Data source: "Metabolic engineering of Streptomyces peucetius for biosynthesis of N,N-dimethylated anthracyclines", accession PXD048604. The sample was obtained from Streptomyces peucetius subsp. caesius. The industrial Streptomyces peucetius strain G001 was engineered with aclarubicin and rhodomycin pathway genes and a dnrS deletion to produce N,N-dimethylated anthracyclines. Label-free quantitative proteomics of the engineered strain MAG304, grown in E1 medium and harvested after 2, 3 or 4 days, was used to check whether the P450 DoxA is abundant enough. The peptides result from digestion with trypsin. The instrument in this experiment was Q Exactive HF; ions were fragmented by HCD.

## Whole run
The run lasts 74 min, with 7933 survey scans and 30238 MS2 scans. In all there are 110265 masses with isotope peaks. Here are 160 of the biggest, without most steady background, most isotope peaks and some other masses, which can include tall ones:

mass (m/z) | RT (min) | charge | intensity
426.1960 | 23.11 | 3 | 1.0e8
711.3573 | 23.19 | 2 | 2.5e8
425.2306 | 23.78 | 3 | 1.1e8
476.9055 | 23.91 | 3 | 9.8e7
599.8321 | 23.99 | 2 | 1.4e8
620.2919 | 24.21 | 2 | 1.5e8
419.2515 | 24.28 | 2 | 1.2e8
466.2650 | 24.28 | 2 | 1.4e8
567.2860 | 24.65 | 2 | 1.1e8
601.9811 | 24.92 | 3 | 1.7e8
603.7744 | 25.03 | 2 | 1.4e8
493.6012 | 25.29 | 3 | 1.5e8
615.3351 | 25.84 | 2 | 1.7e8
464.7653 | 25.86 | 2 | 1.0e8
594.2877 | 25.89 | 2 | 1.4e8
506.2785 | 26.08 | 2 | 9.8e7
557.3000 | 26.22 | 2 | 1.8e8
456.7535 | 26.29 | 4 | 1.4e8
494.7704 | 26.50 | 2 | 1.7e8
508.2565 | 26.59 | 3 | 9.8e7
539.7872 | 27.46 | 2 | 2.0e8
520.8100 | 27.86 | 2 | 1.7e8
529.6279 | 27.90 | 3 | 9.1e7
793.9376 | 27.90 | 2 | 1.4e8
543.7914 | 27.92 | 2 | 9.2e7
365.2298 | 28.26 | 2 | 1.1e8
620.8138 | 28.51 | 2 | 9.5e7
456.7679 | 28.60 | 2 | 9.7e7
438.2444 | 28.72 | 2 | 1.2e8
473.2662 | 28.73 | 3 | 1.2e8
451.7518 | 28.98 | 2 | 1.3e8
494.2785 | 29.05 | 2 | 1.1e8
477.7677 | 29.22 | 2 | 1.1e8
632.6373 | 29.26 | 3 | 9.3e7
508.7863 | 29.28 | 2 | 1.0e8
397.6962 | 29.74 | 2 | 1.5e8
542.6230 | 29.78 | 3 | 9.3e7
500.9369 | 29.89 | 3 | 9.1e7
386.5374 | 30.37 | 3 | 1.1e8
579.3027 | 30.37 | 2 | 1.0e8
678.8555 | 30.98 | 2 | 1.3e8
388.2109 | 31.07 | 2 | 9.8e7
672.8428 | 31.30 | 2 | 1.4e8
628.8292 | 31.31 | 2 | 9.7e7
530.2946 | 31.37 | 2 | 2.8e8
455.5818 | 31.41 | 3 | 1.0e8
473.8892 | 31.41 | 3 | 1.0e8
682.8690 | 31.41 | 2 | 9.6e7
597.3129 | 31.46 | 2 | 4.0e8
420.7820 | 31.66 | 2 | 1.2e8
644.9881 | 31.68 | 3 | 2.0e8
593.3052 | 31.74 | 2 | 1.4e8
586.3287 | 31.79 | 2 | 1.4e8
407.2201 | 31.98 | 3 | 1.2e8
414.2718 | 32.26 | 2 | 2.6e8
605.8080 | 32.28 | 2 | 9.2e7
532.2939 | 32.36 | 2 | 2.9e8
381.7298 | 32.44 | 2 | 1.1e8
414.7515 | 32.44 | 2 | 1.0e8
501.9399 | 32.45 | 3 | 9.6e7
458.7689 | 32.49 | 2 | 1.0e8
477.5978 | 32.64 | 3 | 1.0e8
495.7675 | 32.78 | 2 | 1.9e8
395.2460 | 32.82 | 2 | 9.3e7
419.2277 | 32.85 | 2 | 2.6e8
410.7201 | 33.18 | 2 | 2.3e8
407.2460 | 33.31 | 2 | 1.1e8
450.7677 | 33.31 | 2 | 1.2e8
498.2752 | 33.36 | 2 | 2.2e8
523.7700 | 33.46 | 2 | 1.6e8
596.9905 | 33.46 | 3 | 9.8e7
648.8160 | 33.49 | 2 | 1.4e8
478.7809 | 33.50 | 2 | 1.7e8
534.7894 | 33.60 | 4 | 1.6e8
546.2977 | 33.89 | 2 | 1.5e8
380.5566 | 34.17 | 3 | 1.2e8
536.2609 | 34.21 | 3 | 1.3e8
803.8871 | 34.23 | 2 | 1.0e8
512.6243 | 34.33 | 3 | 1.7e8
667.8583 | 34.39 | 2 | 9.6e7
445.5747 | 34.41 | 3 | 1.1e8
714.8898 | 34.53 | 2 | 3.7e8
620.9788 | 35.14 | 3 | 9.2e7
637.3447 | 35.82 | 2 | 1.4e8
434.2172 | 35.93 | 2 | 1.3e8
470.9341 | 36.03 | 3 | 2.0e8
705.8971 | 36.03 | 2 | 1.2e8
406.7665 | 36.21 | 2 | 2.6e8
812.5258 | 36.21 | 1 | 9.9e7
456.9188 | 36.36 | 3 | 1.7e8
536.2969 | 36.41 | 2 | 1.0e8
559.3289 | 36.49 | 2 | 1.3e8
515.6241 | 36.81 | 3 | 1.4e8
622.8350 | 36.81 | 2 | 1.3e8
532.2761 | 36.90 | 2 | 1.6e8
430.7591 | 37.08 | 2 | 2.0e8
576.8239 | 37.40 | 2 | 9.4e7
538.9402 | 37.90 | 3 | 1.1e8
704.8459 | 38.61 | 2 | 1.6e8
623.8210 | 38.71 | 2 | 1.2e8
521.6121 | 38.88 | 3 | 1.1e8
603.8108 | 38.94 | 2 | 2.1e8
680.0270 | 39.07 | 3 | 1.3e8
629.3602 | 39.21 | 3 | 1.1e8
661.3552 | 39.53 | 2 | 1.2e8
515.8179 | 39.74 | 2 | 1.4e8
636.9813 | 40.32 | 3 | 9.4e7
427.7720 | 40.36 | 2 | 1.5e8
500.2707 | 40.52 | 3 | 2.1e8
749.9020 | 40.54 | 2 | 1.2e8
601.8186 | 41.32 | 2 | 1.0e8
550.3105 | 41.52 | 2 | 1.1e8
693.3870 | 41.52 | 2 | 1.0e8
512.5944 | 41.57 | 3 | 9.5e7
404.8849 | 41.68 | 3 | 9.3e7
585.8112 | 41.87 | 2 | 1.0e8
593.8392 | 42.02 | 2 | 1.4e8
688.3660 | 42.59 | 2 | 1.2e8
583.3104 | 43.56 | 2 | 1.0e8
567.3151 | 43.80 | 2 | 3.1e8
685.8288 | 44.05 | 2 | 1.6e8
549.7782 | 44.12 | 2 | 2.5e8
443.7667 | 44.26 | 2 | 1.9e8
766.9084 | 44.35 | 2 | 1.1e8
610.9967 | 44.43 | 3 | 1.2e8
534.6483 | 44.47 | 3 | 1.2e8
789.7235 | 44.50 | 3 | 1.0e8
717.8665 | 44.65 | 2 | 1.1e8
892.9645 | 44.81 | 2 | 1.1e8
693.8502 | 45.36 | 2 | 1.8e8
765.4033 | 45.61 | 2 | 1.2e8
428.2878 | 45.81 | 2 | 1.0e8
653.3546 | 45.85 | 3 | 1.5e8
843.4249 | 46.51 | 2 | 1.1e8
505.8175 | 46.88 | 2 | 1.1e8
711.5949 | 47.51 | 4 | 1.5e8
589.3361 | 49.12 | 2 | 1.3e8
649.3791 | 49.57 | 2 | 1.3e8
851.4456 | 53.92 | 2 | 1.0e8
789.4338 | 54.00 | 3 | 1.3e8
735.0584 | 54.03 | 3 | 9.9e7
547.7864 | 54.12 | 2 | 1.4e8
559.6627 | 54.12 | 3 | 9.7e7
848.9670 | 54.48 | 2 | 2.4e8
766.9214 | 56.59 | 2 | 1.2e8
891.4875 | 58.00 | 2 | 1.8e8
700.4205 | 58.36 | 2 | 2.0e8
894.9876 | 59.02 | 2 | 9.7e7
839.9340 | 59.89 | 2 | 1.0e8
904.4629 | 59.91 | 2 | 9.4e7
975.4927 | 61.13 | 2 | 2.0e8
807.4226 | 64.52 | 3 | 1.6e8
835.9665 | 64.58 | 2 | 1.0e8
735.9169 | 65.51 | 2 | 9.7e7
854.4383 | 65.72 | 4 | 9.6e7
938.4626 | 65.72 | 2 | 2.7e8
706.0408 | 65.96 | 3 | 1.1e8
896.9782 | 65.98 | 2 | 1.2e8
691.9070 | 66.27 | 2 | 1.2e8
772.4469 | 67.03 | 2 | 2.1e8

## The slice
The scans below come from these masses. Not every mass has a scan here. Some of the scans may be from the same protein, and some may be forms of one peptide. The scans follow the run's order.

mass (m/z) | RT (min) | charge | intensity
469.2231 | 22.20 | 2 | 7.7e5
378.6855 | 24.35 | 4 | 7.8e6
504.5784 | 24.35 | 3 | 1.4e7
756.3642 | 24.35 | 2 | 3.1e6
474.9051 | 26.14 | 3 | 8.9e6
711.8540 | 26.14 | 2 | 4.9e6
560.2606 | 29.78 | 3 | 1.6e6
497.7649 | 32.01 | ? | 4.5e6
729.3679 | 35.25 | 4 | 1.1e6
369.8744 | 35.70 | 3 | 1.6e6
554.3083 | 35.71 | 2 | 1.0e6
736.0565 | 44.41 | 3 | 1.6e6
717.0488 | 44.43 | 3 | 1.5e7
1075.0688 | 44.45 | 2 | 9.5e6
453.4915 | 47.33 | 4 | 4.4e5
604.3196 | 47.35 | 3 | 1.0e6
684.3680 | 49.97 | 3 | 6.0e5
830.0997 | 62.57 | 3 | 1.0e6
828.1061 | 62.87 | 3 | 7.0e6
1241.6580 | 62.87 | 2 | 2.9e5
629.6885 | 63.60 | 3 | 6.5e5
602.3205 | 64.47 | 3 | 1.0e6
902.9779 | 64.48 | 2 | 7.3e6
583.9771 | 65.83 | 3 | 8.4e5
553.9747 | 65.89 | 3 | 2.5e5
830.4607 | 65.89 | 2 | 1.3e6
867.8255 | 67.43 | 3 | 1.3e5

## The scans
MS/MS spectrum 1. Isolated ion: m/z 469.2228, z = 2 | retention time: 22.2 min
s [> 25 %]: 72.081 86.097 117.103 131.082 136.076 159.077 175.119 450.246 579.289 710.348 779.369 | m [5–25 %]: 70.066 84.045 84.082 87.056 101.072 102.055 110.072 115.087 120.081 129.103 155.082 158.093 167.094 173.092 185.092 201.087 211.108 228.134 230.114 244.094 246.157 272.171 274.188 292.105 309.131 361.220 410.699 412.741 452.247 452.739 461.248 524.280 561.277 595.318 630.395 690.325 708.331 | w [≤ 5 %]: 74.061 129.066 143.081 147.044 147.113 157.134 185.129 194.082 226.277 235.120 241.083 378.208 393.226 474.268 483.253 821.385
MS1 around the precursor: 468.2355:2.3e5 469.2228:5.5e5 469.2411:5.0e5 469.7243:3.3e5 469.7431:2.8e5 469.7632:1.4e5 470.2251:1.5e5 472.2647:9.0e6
Interpretation: SAAEEGFAR
Est. probability: 0.99
Alternatives: -
Fragment ions:
- 84.045: E-H2O immonium
- 102.055: E immonium
- 120.081: F immonium
- 131.082: a2+
- 158.093: y1-NH3+
- 159.077: b2+
- 175.119: y1+
- 230.114: b3+
- 246.157: y2+
- 393.226: y3+
- 450.246: y4+
- 561.277: y5-H2O+
- 579.289: y5+
- 690.325: y6-H2O+
- 708.331: y6+
- 779.369: y7+

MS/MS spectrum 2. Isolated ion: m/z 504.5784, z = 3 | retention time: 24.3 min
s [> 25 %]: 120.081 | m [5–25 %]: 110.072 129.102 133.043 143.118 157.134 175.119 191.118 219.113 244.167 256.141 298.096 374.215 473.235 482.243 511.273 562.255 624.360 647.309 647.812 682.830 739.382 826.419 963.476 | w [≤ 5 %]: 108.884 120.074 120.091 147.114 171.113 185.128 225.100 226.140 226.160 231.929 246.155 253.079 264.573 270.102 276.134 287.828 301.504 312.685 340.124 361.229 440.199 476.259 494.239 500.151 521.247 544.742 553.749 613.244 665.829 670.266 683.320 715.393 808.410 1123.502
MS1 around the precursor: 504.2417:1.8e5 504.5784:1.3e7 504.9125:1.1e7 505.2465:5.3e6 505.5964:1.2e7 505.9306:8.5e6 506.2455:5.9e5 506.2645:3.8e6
Interpretation: FAGIC(+57.02)HSDIHQAR
Est. probability: 0.99
Alternatives: -
Fragment ions:
- 110.072: H immonium
- 120.081: F immonium
- 133.043: C(cam) immonium
- 143.118: int(GI-CO)
- 171.113: int(GI)
- 175.119: y1+
- 191.118: a2+
- 219.113: b2+
- 225.100: int(HS)
- 246.155: y2+
- 256.141: y4++
- 270.102: int(C(+57.02)H-CO)
- 276.134: b3+
- 298.096: int(C(+57.02)H)
- 312.685: y5++
- 340.124: int(HSD)
- 374.215: y3+
- 473.235: y8-H2O++
- 482.243: y8++
- 494.239: int(DIHQ)
- 511.273: y4+
- 553.749: y9-NH3++
- 562.255: y9++
- 624.360: y5+
- 647.309: y11++
- 647.812: y11++ isotope
- 682.830: y12++
- 739.382: y6+
- 808.410: y7-H2O+
- 826.419: y7+
- 963.476: y8+
- 1123.502: y9+

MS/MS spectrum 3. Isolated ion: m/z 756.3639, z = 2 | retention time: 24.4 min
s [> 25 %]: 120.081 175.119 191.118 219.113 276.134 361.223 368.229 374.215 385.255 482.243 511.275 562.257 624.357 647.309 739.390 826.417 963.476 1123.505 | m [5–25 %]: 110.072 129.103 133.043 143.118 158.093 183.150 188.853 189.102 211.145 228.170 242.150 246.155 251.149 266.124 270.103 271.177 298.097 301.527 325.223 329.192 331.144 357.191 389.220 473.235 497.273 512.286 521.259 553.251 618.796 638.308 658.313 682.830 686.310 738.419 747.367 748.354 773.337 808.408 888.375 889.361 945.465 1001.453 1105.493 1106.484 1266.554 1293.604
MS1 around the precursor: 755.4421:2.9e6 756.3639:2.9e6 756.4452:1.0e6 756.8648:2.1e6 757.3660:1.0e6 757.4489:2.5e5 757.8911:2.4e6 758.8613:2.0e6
Same neutral mass as scan 2, at another charge and at about the same time. Recurring here: scan 2's y6+, y7+, y8+, y8++, y9+, y9++, y11++ and y12++.
Interpretation: FAGIC(+57.02)HSDIHQAR
Est. probability: 0.99
Alternatives: -
Fragment ions:
- 110.072: H immonium
- 120.081: F immonium
- 133.043: C(cam) immonium
- 158.093: y1-NH3+
- 175.119: y1+
- 191.118: a2+
- 219.113: b2+
- 242.150: int(AGI)
- 246.155: y2+
- 251.149: int(IH)
- 266.124: int(HQ)
- 270.103: int(C(+57.02)H-CO)
- 276.134: b3+
- 298.097: int(C(+57.02)H)
- 331.144: int(GIC(+57.02))
- 357.191: y3-NH3+
- 361.223: a4+
- 374.215: y3+
- 389.220: b4+
- 473.235: y8-H2O++
- 482.243: y8++
- 511.275: y4+
- 553.251: y9-H2O++
- 562.257: y9++
- 618.796: y10++
- 624.357: y5+
- 638.308: y11-H2O++
- 647.309: y11++
- 658.313: a6+
- 682.830: y12++
- 686.310: b6+
- 739.390: y6+
- 773.337: b7+
- 808.408: y7-H2O+
- 826.417: y7+
- 888.375: b8+
- 945.465: y8-H2O+
- 963.476: y8+
- 1001.453: b9+
- 1105.493: y9-H2O+
- 1106.484: y9-NH3+
- 1123.505: y9+
- 1266.554: b11+
- 1293.604: y11+

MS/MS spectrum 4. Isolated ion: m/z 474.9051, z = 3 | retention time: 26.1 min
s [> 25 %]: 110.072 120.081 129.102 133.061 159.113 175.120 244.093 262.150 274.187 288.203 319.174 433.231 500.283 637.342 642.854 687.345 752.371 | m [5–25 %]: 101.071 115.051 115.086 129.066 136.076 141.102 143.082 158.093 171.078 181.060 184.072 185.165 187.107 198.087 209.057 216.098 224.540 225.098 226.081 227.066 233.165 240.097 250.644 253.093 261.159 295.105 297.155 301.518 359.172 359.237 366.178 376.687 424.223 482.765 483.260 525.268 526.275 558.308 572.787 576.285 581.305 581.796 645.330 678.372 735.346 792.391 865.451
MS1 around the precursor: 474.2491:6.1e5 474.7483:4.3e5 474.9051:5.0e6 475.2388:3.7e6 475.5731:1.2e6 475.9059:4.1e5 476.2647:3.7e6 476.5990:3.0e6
Interpretation: DQQSVIDHPEVR
Est. probability: 0.99
Alternatives: -
Fragment ions:
- 101.071: Q immonium
- 110.072: H immonium
- 158.093: y1-NH3+
- 159.113: int(SV-CO)
- 175.120: y1+
- 187.107: int(SV)
- 216.098: a2+
- 225.098: int(DH-CO)
- 226.081: b2-H2O+
- 227.066: b2-NH3+
- 244.093: b2+
- 250.644: y4++
- 253.093: int(DH)
- 274.187: y2+
- 319.174: y5++
- 366.178: int(IDH)
- 376.687: y6++
- 424.223: y7-H2O++
- 433.231: y7++
- 482.765: y8++
- 483.260: y4-NH3+
- 500.283: y4+
- 526.275: y9++
- 581.305: y10-H2O++
- 581.796: y10-NH3++
- 637.342: y5+
- 645.330: y11-H2O++
- 735.346: y6-NH3+
- 752.371: y6+
- 865.451: y7+

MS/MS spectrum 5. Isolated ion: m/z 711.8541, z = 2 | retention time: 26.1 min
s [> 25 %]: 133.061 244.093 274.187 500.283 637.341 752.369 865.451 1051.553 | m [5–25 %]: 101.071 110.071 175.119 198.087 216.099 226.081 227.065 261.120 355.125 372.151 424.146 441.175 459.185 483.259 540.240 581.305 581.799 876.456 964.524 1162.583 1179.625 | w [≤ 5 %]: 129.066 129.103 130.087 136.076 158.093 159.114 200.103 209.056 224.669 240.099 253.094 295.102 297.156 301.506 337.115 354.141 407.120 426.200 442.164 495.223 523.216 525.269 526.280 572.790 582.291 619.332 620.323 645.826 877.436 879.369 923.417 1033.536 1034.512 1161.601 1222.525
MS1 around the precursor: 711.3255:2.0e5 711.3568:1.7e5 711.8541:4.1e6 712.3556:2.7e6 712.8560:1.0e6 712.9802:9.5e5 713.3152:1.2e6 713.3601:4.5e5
Same neutral mass as scan 4, in a different charge state and at about the same time. Shared peaks include that scan's b2+, y1+, y2+, y4+, y5+, y6+, y7+ and y9++.
Interpretation: DQQSVIDHPEVR
Est. probability: 0.99
Alternatives: -
Fragment ions:
- 101.071: Q immonium
- 110.071: H immonium
- 158.093: y1-NH3+
- 175.119: y1+
- 216.099: a2+
- 226.081: b2-H2O+
- 227.065: b2-NH3+
- 244.093: b2+
- 253.094: int(DH)
- 274.187: y2+
- 354.141: b3-H2O+
- 355.125: b3-NH3+
- 372.151: b3+
- 441.175: b4-H2O+
- 459.185: b4+
- 483.259: y4-NH3+
- 500.283: y4+
- 526.280: y9++
- 540.240: b5-H2O+
- 581.305: y10-H2O++
- 581.799: y10-NH3++
- 619.332: y5-H2O+
- 637.341: y5+
- 645.826: y11-NH3++
- 752.369: y6+
- 865.451: y7+
- 923.417: b8+
- 964.524: y8+
- 1033.536: y9-H2O+
- 1051.553: y9+
- 1161.601: y10-H2O+
- 1162.583: y10-NH3+

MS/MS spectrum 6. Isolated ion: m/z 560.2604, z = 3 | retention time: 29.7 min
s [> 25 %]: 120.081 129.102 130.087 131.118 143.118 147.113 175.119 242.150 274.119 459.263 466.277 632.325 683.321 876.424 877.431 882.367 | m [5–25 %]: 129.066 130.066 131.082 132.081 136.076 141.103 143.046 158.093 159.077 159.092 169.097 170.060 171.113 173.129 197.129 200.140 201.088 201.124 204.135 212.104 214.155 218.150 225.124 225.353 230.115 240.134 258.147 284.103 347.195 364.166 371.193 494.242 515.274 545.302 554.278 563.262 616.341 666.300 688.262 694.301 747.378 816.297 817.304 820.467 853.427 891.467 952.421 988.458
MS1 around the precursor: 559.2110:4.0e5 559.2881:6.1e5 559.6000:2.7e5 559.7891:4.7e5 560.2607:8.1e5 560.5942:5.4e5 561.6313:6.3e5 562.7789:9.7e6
Interpretation: FRDSGMMGLEQNHR isolated at M+1
Est. probability: 0.99
Alternatives: -
Fragment ions:
- 120.081: F immonium
- 158.093: y1-NH3+
- 175.119: y1+
- 371.193: int(LEQ)
- 554.278: y4+
- 563.262: b5+
- 666.300: y5-NH3+
- 683.321: y5+
- 694.301: b6+
- 853.427: y7+
- 882.367: b8+

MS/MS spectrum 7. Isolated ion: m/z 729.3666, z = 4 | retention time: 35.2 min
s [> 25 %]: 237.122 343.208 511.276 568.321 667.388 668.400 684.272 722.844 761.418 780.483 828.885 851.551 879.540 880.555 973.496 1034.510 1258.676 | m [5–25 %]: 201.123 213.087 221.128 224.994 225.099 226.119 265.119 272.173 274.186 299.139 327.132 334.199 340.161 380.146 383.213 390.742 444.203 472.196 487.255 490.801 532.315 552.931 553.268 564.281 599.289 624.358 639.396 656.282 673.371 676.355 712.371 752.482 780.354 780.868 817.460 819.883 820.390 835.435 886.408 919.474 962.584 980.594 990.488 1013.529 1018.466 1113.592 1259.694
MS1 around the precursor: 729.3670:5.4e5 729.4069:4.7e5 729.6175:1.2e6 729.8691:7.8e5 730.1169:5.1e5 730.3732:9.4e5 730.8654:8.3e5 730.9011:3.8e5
Interpretation: SVRPQVLVTYDPDGGYGHPDHIQAHR
Est. probability: 0.99
Alternatives: -
Fragment ions:
- 201.123: int(VT)
- 213.087: int(DP)
- 226.119: int(PQ)
- 237.122: int(TY-CO)
- 265.119: int(TY)
- 327.132: int(PDGG)
- 334.199: b6++
- 343.208: b3+
- 380.146: int(TYD)
- 383.213: y3+
- 390.742: b7++
- 487.255: y8++
- 490.801: b9++
- 511.276: y4+
- 552.931: y15+++
- 553.268: y15+++ isotope
- 568.321: b5+
- 624.358: y5+
- 639.396: a6+
- 667.388: b6+
- 722.844: y13++
- 752.482: a7+
- 761.418: y6+
- 780.354: y14++
- 780.483: b7+
- 819.883: y15-H2O++
- 820.390: y15-H2O++ isotope
- 828.885: y15++
- 851.551: a8+
- 879.540: b8+
- 886.408: y16++
- 962.584: b9-H2O+
- 973.496: y8+
- 980.594: b9+
- 1018.466: y18++
- 1258.676: b11+

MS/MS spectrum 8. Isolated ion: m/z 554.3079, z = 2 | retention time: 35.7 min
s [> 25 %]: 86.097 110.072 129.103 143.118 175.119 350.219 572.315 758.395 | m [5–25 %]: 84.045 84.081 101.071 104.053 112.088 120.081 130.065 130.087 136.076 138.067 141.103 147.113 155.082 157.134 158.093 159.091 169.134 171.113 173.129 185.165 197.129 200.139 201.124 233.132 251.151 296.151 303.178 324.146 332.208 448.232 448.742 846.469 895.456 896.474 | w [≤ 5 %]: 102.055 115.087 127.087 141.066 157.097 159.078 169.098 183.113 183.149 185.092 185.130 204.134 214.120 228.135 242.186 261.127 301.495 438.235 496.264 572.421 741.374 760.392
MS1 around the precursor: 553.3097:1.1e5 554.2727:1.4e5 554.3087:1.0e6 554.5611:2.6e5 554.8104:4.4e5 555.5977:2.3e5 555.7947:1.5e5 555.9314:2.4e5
Interpretation: VLHWPVNSR
Est. probability: 0.99
Alternatives: -
Fragment ions:
- 86.097: L/I immonium
- 110.072: H immonium
- 112.088: R-NH3 immonium
- 158.093: y1-NH3+
- 159.091: W immonium
- 169.134: int(PV-CO)
- 175.119: y1+
- 185.165: a2+
- 197.129: int(PV)
- 214.120: int(VN)
- 251.151: int(LH)
- 296.151: int(HW-CO)
- 324.146: int(HW)
- 332.208: b3-H2O+
- 350.219: b3+
- 448.232: y7++
- 496.264: y8-NH3++
- 572.315: y5+
- 741.374: y6-NH3+
- 758.395: y6+
- 846.469: b7+
- 895.456: y7+

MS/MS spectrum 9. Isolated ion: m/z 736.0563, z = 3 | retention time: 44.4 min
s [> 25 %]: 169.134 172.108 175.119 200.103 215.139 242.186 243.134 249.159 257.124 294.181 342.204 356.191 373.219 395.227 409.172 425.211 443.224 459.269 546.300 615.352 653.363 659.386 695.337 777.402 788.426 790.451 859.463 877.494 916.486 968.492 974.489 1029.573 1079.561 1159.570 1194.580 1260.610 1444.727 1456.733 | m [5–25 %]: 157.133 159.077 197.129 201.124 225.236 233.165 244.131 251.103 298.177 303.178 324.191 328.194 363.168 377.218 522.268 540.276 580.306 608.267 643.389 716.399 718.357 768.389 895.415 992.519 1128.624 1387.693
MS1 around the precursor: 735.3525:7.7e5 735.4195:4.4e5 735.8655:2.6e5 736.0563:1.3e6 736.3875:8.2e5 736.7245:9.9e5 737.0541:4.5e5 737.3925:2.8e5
Interpretation: (+57.02)-AAGVSPLPPVTGQDAEISGVQR
Est. probability: 0.70
Alternatives: -
Fragment ions:
- 159.077: int(TG)
- 169.134: int(PV-CO)
- 172.108: a2+
- 175.119: y1+
- 197.129: int(PV)
- 200.103: b2+
- 201.124: int(VT)
- 215.139: int(EI-CO)
- 243.134: int(EI)
- 244.131: int(GVS)
- 257.124: b3+
- 294.181: int(PPV)
- 298.177: int(SPL)
- 303.178: y2+
- 356.191: b4+
- 395.227: int(SPLP)
- 425.211: b5-H2O+
- 443.224: b5+
- 459.269: y4+
- 522.268: b6-H2O+
- 540.276: b6+
- 546.300: y5+
- 580.306: int(PPVTGQ)
- 653.363: b7+
- 659.386: y6+
- 768.389: y15-H2O++
- 777.402: y15++
- 788.426: y7+
- 859.463: y8+
- 974.489: y9+
- 1029.573: b11-H2O+
- 1159.570: y11+
- 1260.610: y12+
- 1456.733: y14+

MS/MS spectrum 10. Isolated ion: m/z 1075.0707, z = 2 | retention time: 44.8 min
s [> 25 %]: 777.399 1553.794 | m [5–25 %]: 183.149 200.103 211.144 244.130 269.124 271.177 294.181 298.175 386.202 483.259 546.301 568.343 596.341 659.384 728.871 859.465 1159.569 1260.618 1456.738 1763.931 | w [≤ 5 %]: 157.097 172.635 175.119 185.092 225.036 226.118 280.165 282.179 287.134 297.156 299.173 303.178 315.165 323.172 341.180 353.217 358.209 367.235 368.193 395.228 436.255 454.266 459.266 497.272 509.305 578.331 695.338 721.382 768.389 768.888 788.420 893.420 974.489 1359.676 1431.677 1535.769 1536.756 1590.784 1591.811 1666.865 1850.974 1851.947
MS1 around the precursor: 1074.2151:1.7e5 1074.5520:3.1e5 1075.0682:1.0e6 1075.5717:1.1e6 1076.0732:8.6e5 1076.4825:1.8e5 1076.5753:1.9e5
Interpretation: AAGVSPLPPVTGQDAEISGVQR
Est. probability: 0.99
Alternatives: -
Fragment ions:
- 157.097: int(GV)
- 175.119: y1+
- 183.149: int(PL-CO)
- 185.092: int(SP)
- 200.103: b3+
- 211.144: int(PL)
- 226.118: int(GVS-H2O)
- 244.130: int(GVS)
- 269.124: int(TGQ-H2O)
- 271.177: a4+
- 280.165: int(SPL-H2O)
- 287.134: int(TGQ)
- 294.181: int(PPV)
- 298.175: int(SPL)
- 299.173: b4+
- 303.178: y2+
- 315.165: int(AGVS)
- 341.180: int(GVSP)
- 358.209: a5+
- 368.193: b5-H2O+
- 386.202: b5+
- 395.228: int(SPLP)
- 459.266: y4+
- 483.259: b6+
- 546.301: y5+
- 568.343: a7+
- 578.331: b7-H2O+
- 596.341: b7+
- 659.384: y6+
- 728.871: y14++
- 768.389: y15-H2O++
- 768.888: y15-NH3++
- 777.399: y15++
- 788.420: y7+
- 859.465: y8+
- 974.489: y9+
- 1159.569: y11+
- 1260.618: y12+
- 1359.676: y13+
- 1456.738: y14+
- 1535.769: y15-H2O+
- 1536.756: y15-NH3+
- 1553.794: y15+
- 1666.865: y16+
- 1763.931: y17+
- 1850.974: y18+

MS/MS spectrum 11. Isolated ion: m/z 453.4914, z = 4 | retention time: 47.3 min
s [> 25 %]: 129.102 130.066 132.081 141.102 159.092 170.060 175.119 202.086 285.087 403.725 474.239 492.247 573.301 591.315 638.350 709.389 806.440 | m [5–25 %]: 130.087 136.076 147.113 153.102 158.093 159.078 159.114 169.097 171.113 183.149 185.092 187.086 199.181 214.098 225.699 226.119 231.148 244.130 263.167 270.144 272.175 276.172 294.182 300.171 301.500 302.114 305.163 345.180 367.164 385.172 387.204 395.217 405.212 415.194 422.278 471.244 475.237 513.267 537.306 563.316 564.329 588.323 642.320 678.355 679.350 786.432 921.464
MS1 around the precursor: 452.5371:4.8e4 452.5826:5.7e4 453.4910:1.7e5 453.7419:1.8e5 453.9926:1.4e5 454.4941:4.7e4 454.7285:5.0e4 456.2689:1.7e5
Interpretation: KFESVLWDPATDKFK
Est. probability: 0.99
Alternatives: -
Fragment ions:
- 129.102: y1-H2O+
- 130.087: y1-NH3+
- 141.102: int(PA-CO)
- 147.113: y1+
- 159.092: W immonium
- 169.097: int(PA)
- 244.130: int(DK)
- 270.144: int(PAT)
- 272.175: int(LW-CO)
- 276.172: b2+
- 294.182: y2+
- 300.171: int(LW)
- 302.114: int(WD)
- 345.180: int(TDK)
- 385.172: int(DPAT)
- 387.204: b3-H2O+
- 395.217: y7-NH3++
- 403.725: y7++
- 405.212: b3+
- 422.278: y3+
- 474.239: b4-H2O+
- 492.247: b4+
- 513.267: int(PATDK)
- 537.306: y4+
- 563.316: a5+
- 573.301: b5-H2O+
- 591.315: b5+
- 638.350: y5+
- 709.389: y6+
- 806.440: y7+
- 921.464: y8+

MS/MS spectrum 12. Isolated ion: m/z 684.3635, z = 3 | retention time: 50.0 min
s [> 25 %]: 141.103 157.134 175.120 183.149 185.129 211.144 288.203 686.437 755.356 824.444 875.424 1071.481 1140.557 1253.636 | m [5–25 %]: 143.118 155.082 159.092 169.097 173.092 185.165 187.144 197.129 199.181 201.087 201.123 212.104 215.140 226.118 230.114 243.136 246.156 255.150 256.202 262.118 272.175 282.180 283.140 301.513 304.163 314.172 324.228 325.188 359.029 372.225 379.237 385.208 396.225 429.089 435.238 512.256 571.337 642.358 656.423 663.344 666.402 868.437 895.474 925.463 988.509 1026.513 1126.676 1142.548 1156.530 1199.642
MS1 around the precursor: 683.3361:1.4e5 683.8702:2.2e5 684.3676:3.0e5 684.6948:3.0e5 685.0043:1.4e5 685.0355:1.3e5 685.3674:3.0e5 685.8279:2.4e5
Interpretation: AIEAAGATIINTGIGWHEAR
Est. probability: 0.99
Alternatives: -
Fragment ions:
- 157.134: a2+
- 159.092: W immonium
- 175.120: y1+
- 185.129: b2+
- 212.104: int(GAT-H2O)
- 230.114: int(GAT)
- 246.156: y2+
- 314.172: b3+
- 385.208: b4+
- 512.256: y4+
- 755.356: y6+
- 868.437: y7+
- 925.463: y8+
- 1026.513: y9+
- 1140.557: y10+
- 1253.636: y11+

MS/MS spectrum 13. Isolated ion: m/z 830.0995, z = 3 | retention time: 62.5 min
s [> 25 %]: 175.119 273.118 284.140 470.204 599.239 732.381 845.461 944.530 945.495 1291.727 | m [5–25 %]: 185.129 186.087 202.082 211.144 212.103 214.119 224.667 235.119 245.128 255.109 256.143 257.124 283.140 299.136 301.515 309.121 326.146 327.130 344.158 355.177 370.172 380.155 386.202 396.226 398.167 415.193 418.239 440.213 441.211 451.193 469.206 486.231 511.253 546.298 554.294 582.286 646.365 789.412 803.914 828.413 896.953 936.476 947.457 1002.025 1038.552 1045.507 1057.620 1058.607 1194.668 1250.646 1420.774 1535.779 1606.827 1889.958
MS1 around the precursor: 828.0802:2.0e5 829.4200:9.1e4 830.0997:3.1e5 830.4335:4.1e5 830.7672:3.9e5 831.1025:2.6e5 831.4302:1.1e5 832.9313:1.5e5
Interpretation: AAANSALPWADEPHLVLWQAATR
Est. probability: 0.99
Alternatives: -
Fragment ions:
- 175.119: y1+
- 185.129: int(AL)
- 186.087: int(AN)
- 202.082: int(NS)
- 211.144: int(LP)
- 214.119: b3+
- 235.119: int(PH)
- 255.109: int(ANS-H2O)
- 256.143: int(PW-CO)
- 257.124: int(AAN)
- 273.118: int(ANS)
- 284.140: int(PW)
- 344.158: int(AANS)
- 355.177: int(PWA)
- 386.202: int(NSAL)
- 398.167: b5-NH3+
- 415.193: b5+
- 418.239: y4+
- 469.206: b6-NH3+
- 470.204: int(PWAD)
- 486.231: b6+
- 546.298: y5+
- 582.286: b7-NH3+
- 646.365: y11++
- 732.381: y6+
- 803.914: y14++
- 845.461: y7+
- 896.953: y15++
- 936.476: y16-H2O++
- 944.530: y8+
- 945.495: y16++
- 1002.025: y17++
- 1057.620: y9+
- 1194.668: y10+
- 1291.727: y11+
- 1420.774: y12+
- 1535.779: y13+
- 1606.827: y14+
- 1889.958: y16+

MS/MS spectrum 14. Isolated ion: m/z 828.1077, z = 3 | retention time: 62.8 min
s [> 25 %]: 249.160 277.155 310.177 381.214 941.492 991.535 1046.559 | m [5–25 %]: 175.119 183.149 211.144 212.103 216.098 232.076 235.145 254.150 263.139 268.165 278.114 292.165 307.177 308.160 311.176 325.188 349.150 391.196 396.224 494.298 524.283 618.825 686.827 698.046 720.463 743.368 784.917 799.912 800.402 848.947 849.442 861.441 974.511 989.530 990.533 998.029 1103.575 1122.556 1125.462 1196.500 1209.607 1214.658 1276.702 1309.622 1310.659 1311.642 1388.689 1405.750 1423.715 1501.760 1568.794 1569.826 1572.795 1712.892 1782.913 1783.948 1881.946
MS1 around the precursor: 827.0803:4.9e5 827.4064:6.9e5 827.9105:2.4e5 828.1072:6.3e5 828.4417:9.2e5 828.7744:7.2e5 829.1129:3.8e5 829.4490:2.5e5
Interpretation: IYNPLGQQYEAVDRDLLLAYK
Est. probability: 0.99
Alternatives: -
Fragment ions:
- 183.149: int(PL-CO)
- 211.144: int(PL)
- 212.103: int(NP)
- 249.160: a2+
- 268.165: int(PLG)
- 277.155: b2+
- 278.114: int(YN)
- 292.165: y2-H2O+
- 310.177: y2+
- 325.188: int(NPL)
- 381.214: y3+
- 391.196: b3+
- 396.224: int(PLGQ)
- 494.298: y4+
- 524.283: int(PLGQQ)
- 720.463: y6+
- 784.917: y13++
- 848.947: y14++
- 849.442: y14++ isotope
- 941.492: y16++
- 989.530: y17-NH3++
- 998.029: y17++
- 1046.559: y18++
- 1103.575: y19++
- 1276.702: y11+
- 1405.750: y12+
- 1881.946: y16+

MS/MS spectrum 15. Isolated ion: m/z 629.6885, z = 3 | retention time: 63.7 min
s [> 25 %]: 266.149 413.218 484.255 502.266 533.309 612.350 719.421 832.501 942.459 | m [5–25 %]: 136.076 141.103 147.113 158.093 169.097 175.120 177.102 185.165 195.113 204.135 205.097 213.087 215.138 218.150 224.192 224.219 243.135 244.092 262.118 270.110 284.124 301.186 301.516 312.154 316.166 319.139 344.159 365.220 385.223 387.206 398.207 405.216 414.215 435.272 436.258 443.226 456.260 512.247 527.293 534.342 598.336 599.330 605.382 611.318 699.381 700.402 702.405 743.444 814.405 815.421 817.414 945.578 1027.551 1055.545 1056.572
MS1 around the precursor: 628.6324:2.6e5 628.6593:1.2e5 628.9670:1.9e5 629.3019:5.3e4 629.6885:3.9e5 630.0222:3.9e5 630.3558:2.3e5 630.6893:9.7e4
Interpretation: ARGELATDQLLNAVFLR
Est. probability: 0.99
Alternatives: -
Fragment ions:
- 158.093: y1-NH3+
- 175.120: y1+
- 414.215: b4+
- 435.272: y3+
- 456.260: int(RGEL)
- 527.293: b5+
- 534.342: y4+
- 598.336: b6+
- 605.382: y5+
- 699.381: b7+
- 702.405: y6-NH3+
- 719.421: y6+
- 814.405: b8+
- 832.501: y7+
- 942.459: b9+
- 945.578: y8+
- 1027.551: a10+
- 1055.545: b10+

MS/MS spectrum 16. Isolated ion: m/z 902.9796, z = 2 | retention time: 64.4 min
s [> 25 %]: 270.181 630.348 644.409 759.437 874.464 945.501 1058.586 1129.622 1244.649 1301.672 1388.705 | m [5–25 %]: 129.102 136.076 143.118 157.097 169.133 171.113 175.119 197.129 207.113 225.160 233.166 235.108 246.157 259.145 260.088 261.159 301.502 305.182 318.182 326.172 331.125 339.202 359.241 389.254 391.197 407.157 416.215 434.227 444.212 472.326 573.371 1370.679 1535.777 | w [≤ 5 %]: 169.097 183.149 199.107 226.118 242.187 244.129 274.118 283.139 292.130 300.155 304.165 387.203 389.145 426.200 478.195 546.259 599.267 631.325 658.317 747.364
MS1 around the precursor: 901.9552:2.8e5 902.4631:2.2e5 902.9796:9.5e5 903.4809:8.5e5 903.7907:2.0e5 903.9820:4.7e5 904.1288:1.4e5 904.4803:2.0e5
Interpretation: VGIFSGDALADDATLLAR
Est. probability: 0.99
Alternatives: -
Fragment ions:
- 129.102: a2+
- 143.118: int(GI-CO)
- 157.097: b2+
- 171.113: int(GI)
- 175.119: y1+
- 207.113: int(FS-CO)
- 233.166: int(IF-CO)
- 235.108: int(FS)
- 242.187: a3+
- 246.157: y2+
- 260.088: int(SGD)
- 261.159: int(IF)
- 270.181: b3+
- 274.118: int(FSG-H2O)
- 292.130: int(FSG)
- 300.155: int(DAL)
- 318.182: int(GIF)
- 331.125: int(SGDA)
- 359.241: y3+
- 407.157: int(FSGD)
- 472.326: y4+
- 573.371: y5+
- 644.409: y6+
- 658.317: b7-H2O+
- 747.364: b8+
- 759.437: y7+
- 874.464: y8+
- 945.501: y9+
- 1058.586: y10+
- 1129.622: y11+
- 1244.649: y12+
- 1301.672: y13+
- 1388.705: y14+
- 1535.777: y15+

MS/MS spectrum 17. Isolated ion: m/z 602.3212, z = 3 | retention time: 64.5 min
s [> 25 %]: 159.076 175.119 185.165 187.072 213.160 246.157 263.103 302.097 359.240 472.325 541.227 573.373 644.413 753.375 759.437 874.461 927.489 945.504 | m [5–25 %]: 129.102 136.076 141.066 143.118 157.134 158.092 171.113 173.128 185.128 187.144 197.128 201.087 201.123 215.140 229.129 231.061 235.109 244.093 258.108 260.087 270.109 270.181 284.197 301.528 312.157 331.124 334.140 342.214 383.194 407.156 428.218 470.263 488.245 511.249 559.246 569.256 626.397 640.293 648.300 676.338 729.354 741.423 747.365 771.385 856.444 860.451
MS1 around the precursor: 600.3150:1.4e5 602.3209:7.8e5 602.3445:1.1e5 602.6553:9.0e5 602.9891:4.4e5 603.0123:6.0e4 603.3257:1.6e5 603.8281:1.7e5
The same neutral mass as scan 16, in a different charge state and at about the same time. Shared peaks include scan 16's y2+, y3+, y4+, y5+, y6+, y7+, y8+ and y9+.
Interpretation: VGIFSGDALADDATLLAR
Est. probability: 0.99
Alternatives: -
Fragment ions:
- 129.102: a2+
- 143.118: int(GI-CO)
- 157.134: int(AL-CO)
- 158.092: y1-NH3+
- 159.076: int(DA-CO)
- 171.113: int(GI)
- 175.119: y1+
- 185.128: int(AL)
- 187.072: int(DA)
- 187.144: int(TL-CO)
- 197.128: int(TL-H2O)
- 215.140: int(TL)
- 229.129: y2-NH3+
- 231.061: int(DD)
- 235.109: int(FS)
- 244.093: int(GDA)
- 246.157: y2+
- 260.087: int(SGD)
- 270.181: b3+
- 302.097: int(ADD)
- 331.124: int(SGDA)
- 342.214: y3-NH3+
- 359.240: y3+
- 407.156: int(FSGD)
- 472.325: y4+
- 573.373: y5+
- 626.397: y6-H2O+
- 644.413: y6+
- 676.338: b7+
- 729.354: b8-H2O+
- 741.423: y7-H2O+
- 747.365: b8+
- 759.437: y7+
- 856.444: y8-H2O+
- 860.451: b9+
- 874.461: y8+
- 927.489: y9-H2O+
- 945.504: y9+

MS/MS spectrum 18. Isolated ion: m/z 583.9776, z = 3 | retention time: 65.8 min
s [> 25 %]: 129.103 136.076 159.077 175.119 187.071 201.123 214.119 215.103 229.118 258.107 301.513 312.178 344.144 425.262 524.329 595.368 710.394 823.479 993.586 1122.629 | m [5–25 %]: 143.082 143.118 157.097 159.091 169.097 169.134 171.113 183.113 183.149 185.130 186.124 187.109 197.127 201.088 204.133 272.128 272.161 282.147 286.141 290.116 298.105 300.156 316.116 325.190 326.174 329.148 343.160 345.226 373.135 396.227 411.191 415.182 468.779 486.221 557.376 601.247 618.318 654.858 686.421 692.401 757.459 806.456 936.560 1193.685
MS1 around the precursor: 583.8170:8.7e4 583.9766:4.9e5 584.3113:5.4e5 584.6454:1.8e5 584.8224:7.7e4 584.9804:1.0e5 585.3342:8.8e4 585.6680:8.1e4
Interpretation: GGVDLDAEGLLDAVLHR
Est. probability: 0.99
Alternatives: -
Fragment ions:
- 129.103: int(GV-CO)
- 143.118: int(GL-CO)
- 157.097: int(GV)
- 159.077: int(DA-CO)
- 171.113: int(GL)
- 175.119: y1+
- 186.124: a3+
- 187.071: int(DA)
- 187.109: int(VD-CO)
- 201.088: int(AE)
- 201.123: int(DL-CO)
- 214.119: b3+
- 215.103: int(VD)
- 229.118: int(DL)
- 258.107: int(AEG)
- 286.141: int(DAV)
- 298.105: int(DAE-H2O)
- 300.156: int(LDA)
- 312.178: y2+
- 316.116: int(DAE)
- 329.148: b4+
- 344.144: int(DLD)
- 373.135: int(DAEG)
- 415.182: int(DLDA)
- 425.262: y3+
- 468.779: y8++
- 524.329: y4+
- 595.368: y5+
- 710.394: y6+
- 806.456: y7-NH3+
- 823.479: y7+
- 936.560: y8+
- 993.586: y9+
- 1122.629: y10+

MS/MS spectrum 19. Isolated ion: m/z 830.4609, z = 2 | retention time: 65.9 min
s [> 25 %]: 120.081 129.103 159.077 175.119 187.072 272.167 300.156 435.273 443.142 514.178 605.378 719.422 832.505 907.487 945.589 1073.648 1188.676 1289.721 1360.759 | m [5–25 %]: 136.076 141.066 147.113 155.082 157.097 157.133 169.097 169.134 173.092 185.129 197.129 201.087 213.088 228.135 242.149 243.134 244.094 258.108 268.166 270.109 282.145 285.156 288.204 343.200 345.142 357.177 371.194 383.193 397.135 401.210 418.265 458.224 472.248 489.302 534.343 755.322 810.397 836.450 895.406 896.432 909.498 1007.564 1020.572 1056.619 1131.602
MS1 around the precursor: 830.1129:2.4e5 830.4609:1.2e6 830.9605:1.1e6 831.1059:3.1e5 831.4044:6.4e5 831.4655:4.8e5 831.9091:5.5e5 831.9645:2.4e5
Compared with scan 15, the neutral mass is about 227.14 Da lighter. Recurring here: that scan's y1+, y3+, y4+, y5+, y6+, y7+ and y8+. Shifted by that mass: scan 15's b4+ to 187.072 (b2+ here), b5+ to 300.156 (b3+ here), b6+ to 371.194 (b4+ here).
Interpretation: GELATDQLLNAVFLR
Est. probability: 0.99
Alternatives: -
Fragment ions:
- 120.081: F immonium
- 155.082: int(AT-H2O)
- 157.133: int(LA-CO)
- 159.077: a2+
- 173.092: int(AT)
- 175.119: y1+
- 185.129: int(LA)
- 187.072: b2+
- 228.135: int(LN)
- 242.149: int(QL)
- 243.134: int(EL)
- 244.094: int(DQ)
- 282.145: b3-H2O+
- 285.156: int(NAV)
- 288.204: y2+
- 300.156: b3+
- 343.200: a4+
- 345.142: int(TDQ)
- 357.177: int(DQL)
- 371.194: b4+
- 435.273: y3+
- 458.224: int(TDQL)
- 534.343: y4+
- 605.378: y5+
- 719.422: y6+
- 810.397: b8-H2O+
- 832.505: y7+
- 945.589: y8+
- 1056.619: y9-NH3+
- 1073.648: y9+
- 1188.676: y10+
- 1289.721: y11+
- 1360.759: y12+

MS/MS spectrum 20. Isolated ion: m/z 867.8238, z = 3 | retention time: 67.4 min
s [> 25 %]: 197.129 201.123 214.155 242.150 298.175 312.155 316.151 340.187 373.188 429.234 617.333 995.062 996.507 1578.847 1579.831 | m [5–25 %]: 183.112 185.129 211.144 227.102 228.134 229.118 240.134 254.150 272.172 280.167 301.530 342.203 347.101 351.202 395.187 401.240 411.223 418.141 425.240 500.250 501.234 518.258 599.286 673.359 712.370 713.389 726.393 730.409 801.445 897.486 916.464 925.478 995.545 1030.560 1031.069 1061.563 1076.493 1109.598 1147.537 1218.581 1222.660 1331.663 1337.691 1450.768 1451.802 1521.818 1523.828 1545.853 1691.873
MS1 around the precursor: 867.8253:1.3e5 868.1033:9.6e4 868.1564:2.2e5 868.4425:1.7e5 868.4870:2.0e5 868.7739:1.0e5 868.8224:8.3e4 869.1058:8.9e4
Interpretation: TVDLIAPVTIGALDLIASGRTEFTK
Est. probability: 0.99
Alternatives: -
Fragment ions:
- 183.112: b2-H2O+
- 201.123: b2+
- 242.150: int(IGA)
- 280.167: int(PVT-H2O)
- 298.175: int(PVT)
- 316.151: b3+
- 342.203: int(DLI)
- 401.240: a4+
- 411.223: b4-H2O+
- 429.234: b4+
- 925.478: y8+
- 995.062: y19++
- 996.507: y9+
- 1030.560: y20++
- 1031.069: b21-NH3++
- 1109.598: y10+
- 1222.660: y11+
- 1337.691: y12+
- 1450.768: y13+
- 1521.818: y14+
- 1578.847: y15+

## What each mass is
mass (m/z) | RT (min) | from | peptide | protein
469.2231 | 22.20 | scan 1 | SAAEEGFAR | mshB
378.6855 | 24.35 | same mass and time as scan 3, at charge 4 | FAGIC(+57.02)HSDIHQAR | -
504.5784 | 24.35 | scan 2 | FAGIC(+57.02)HSDIHQAR | -
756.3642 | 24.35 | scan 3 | FAGIC(+57.02)HSDIHQAR | -
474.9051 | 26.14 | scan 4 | DQQSVIDHPEVR | -
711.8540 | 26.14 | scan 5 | DQQSVIDHPEVR | -
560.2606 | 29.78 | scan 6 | FRDSGMMGLEQNHR isolated at M+1 | mshB
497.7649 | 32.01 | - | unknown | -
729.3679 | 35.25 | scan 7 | SVRPQVLVTYDPDGGYGHPDHIQAHR | mshB
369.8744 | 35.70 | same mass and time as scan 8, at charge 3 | VLHWPVNSR | AAA family ATPase (A0ABY6IE45)
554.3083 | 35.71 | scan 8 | VLHWPVNSR | AAA family ATPase (A0ABY6IE45)
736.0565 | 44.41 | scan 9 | (+57.02)-AAGVSPLPPVTGQDAEISGVQR (uncertain) | -
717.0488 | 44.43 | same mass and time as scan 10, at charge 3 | AAGVSPLPPVTGQDAEISGVQR | -
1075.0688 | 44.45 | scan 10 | AAGVSPLPPVTGQDAEISGVQR | -
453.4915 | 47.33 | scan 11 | KFESVLWDPATDKFK | -
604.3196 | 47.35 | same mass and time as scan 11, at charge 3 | KFESVLWDPATDKFK | -
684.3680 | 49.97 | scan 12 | AIEAAGATIINTGIGWHEAR | -
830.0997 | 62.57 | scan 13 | AAANSALPWADEPHLVLWQAATR | -
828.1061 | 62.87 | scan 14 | IYNPLGQQYEAVDRDLLLAYK | -
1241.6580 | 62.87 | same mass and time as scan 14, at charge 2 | IYNPLGQQYEAVDRDLLLAYK | -
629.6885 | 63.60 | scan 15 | ARGELATDQLLNAVFLR | AAA family ATPase (A0ABY6IE45)
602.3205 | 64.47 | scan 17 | VGIFSGDALADDATLLAR | -
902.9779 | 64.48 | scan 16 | VGIFSGDALADDATLLAR | -
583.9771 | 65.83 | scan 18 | GGVDLDAEGLLDAVLHR | AAA family ATPase (A0ABY6IE45)
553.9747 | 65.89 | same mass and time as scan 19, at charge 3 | GELATDQLLNAVFLR | AAA family ATPase (A0ABY6IE45)
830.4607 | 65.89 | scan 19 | GELATDQLLNAVFLR | AAA family ATPase (A0ABY6IE45)
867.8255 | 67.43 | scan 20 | TVDLIAPVTIGALDLIASGRTEFTK | -

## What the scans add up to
- Scans 1, 6 and 7: 3 peptides of 1D-myo-inositol 2-acetamido-2-deoxy-alpha-D-glucopyranoside deacetylase (mshB, A0ABY6IDE9). These scans cover residues 95-108, 130-155 and 190-198 of its 295 residues.
- Scans 8, 15, 18 and 19: 4 peptides of AAA family ATPase (OGH68_29940, A0ABY6IE45). These scans cover residues 104-112, 303-319 and 321-337 of its 342 residues.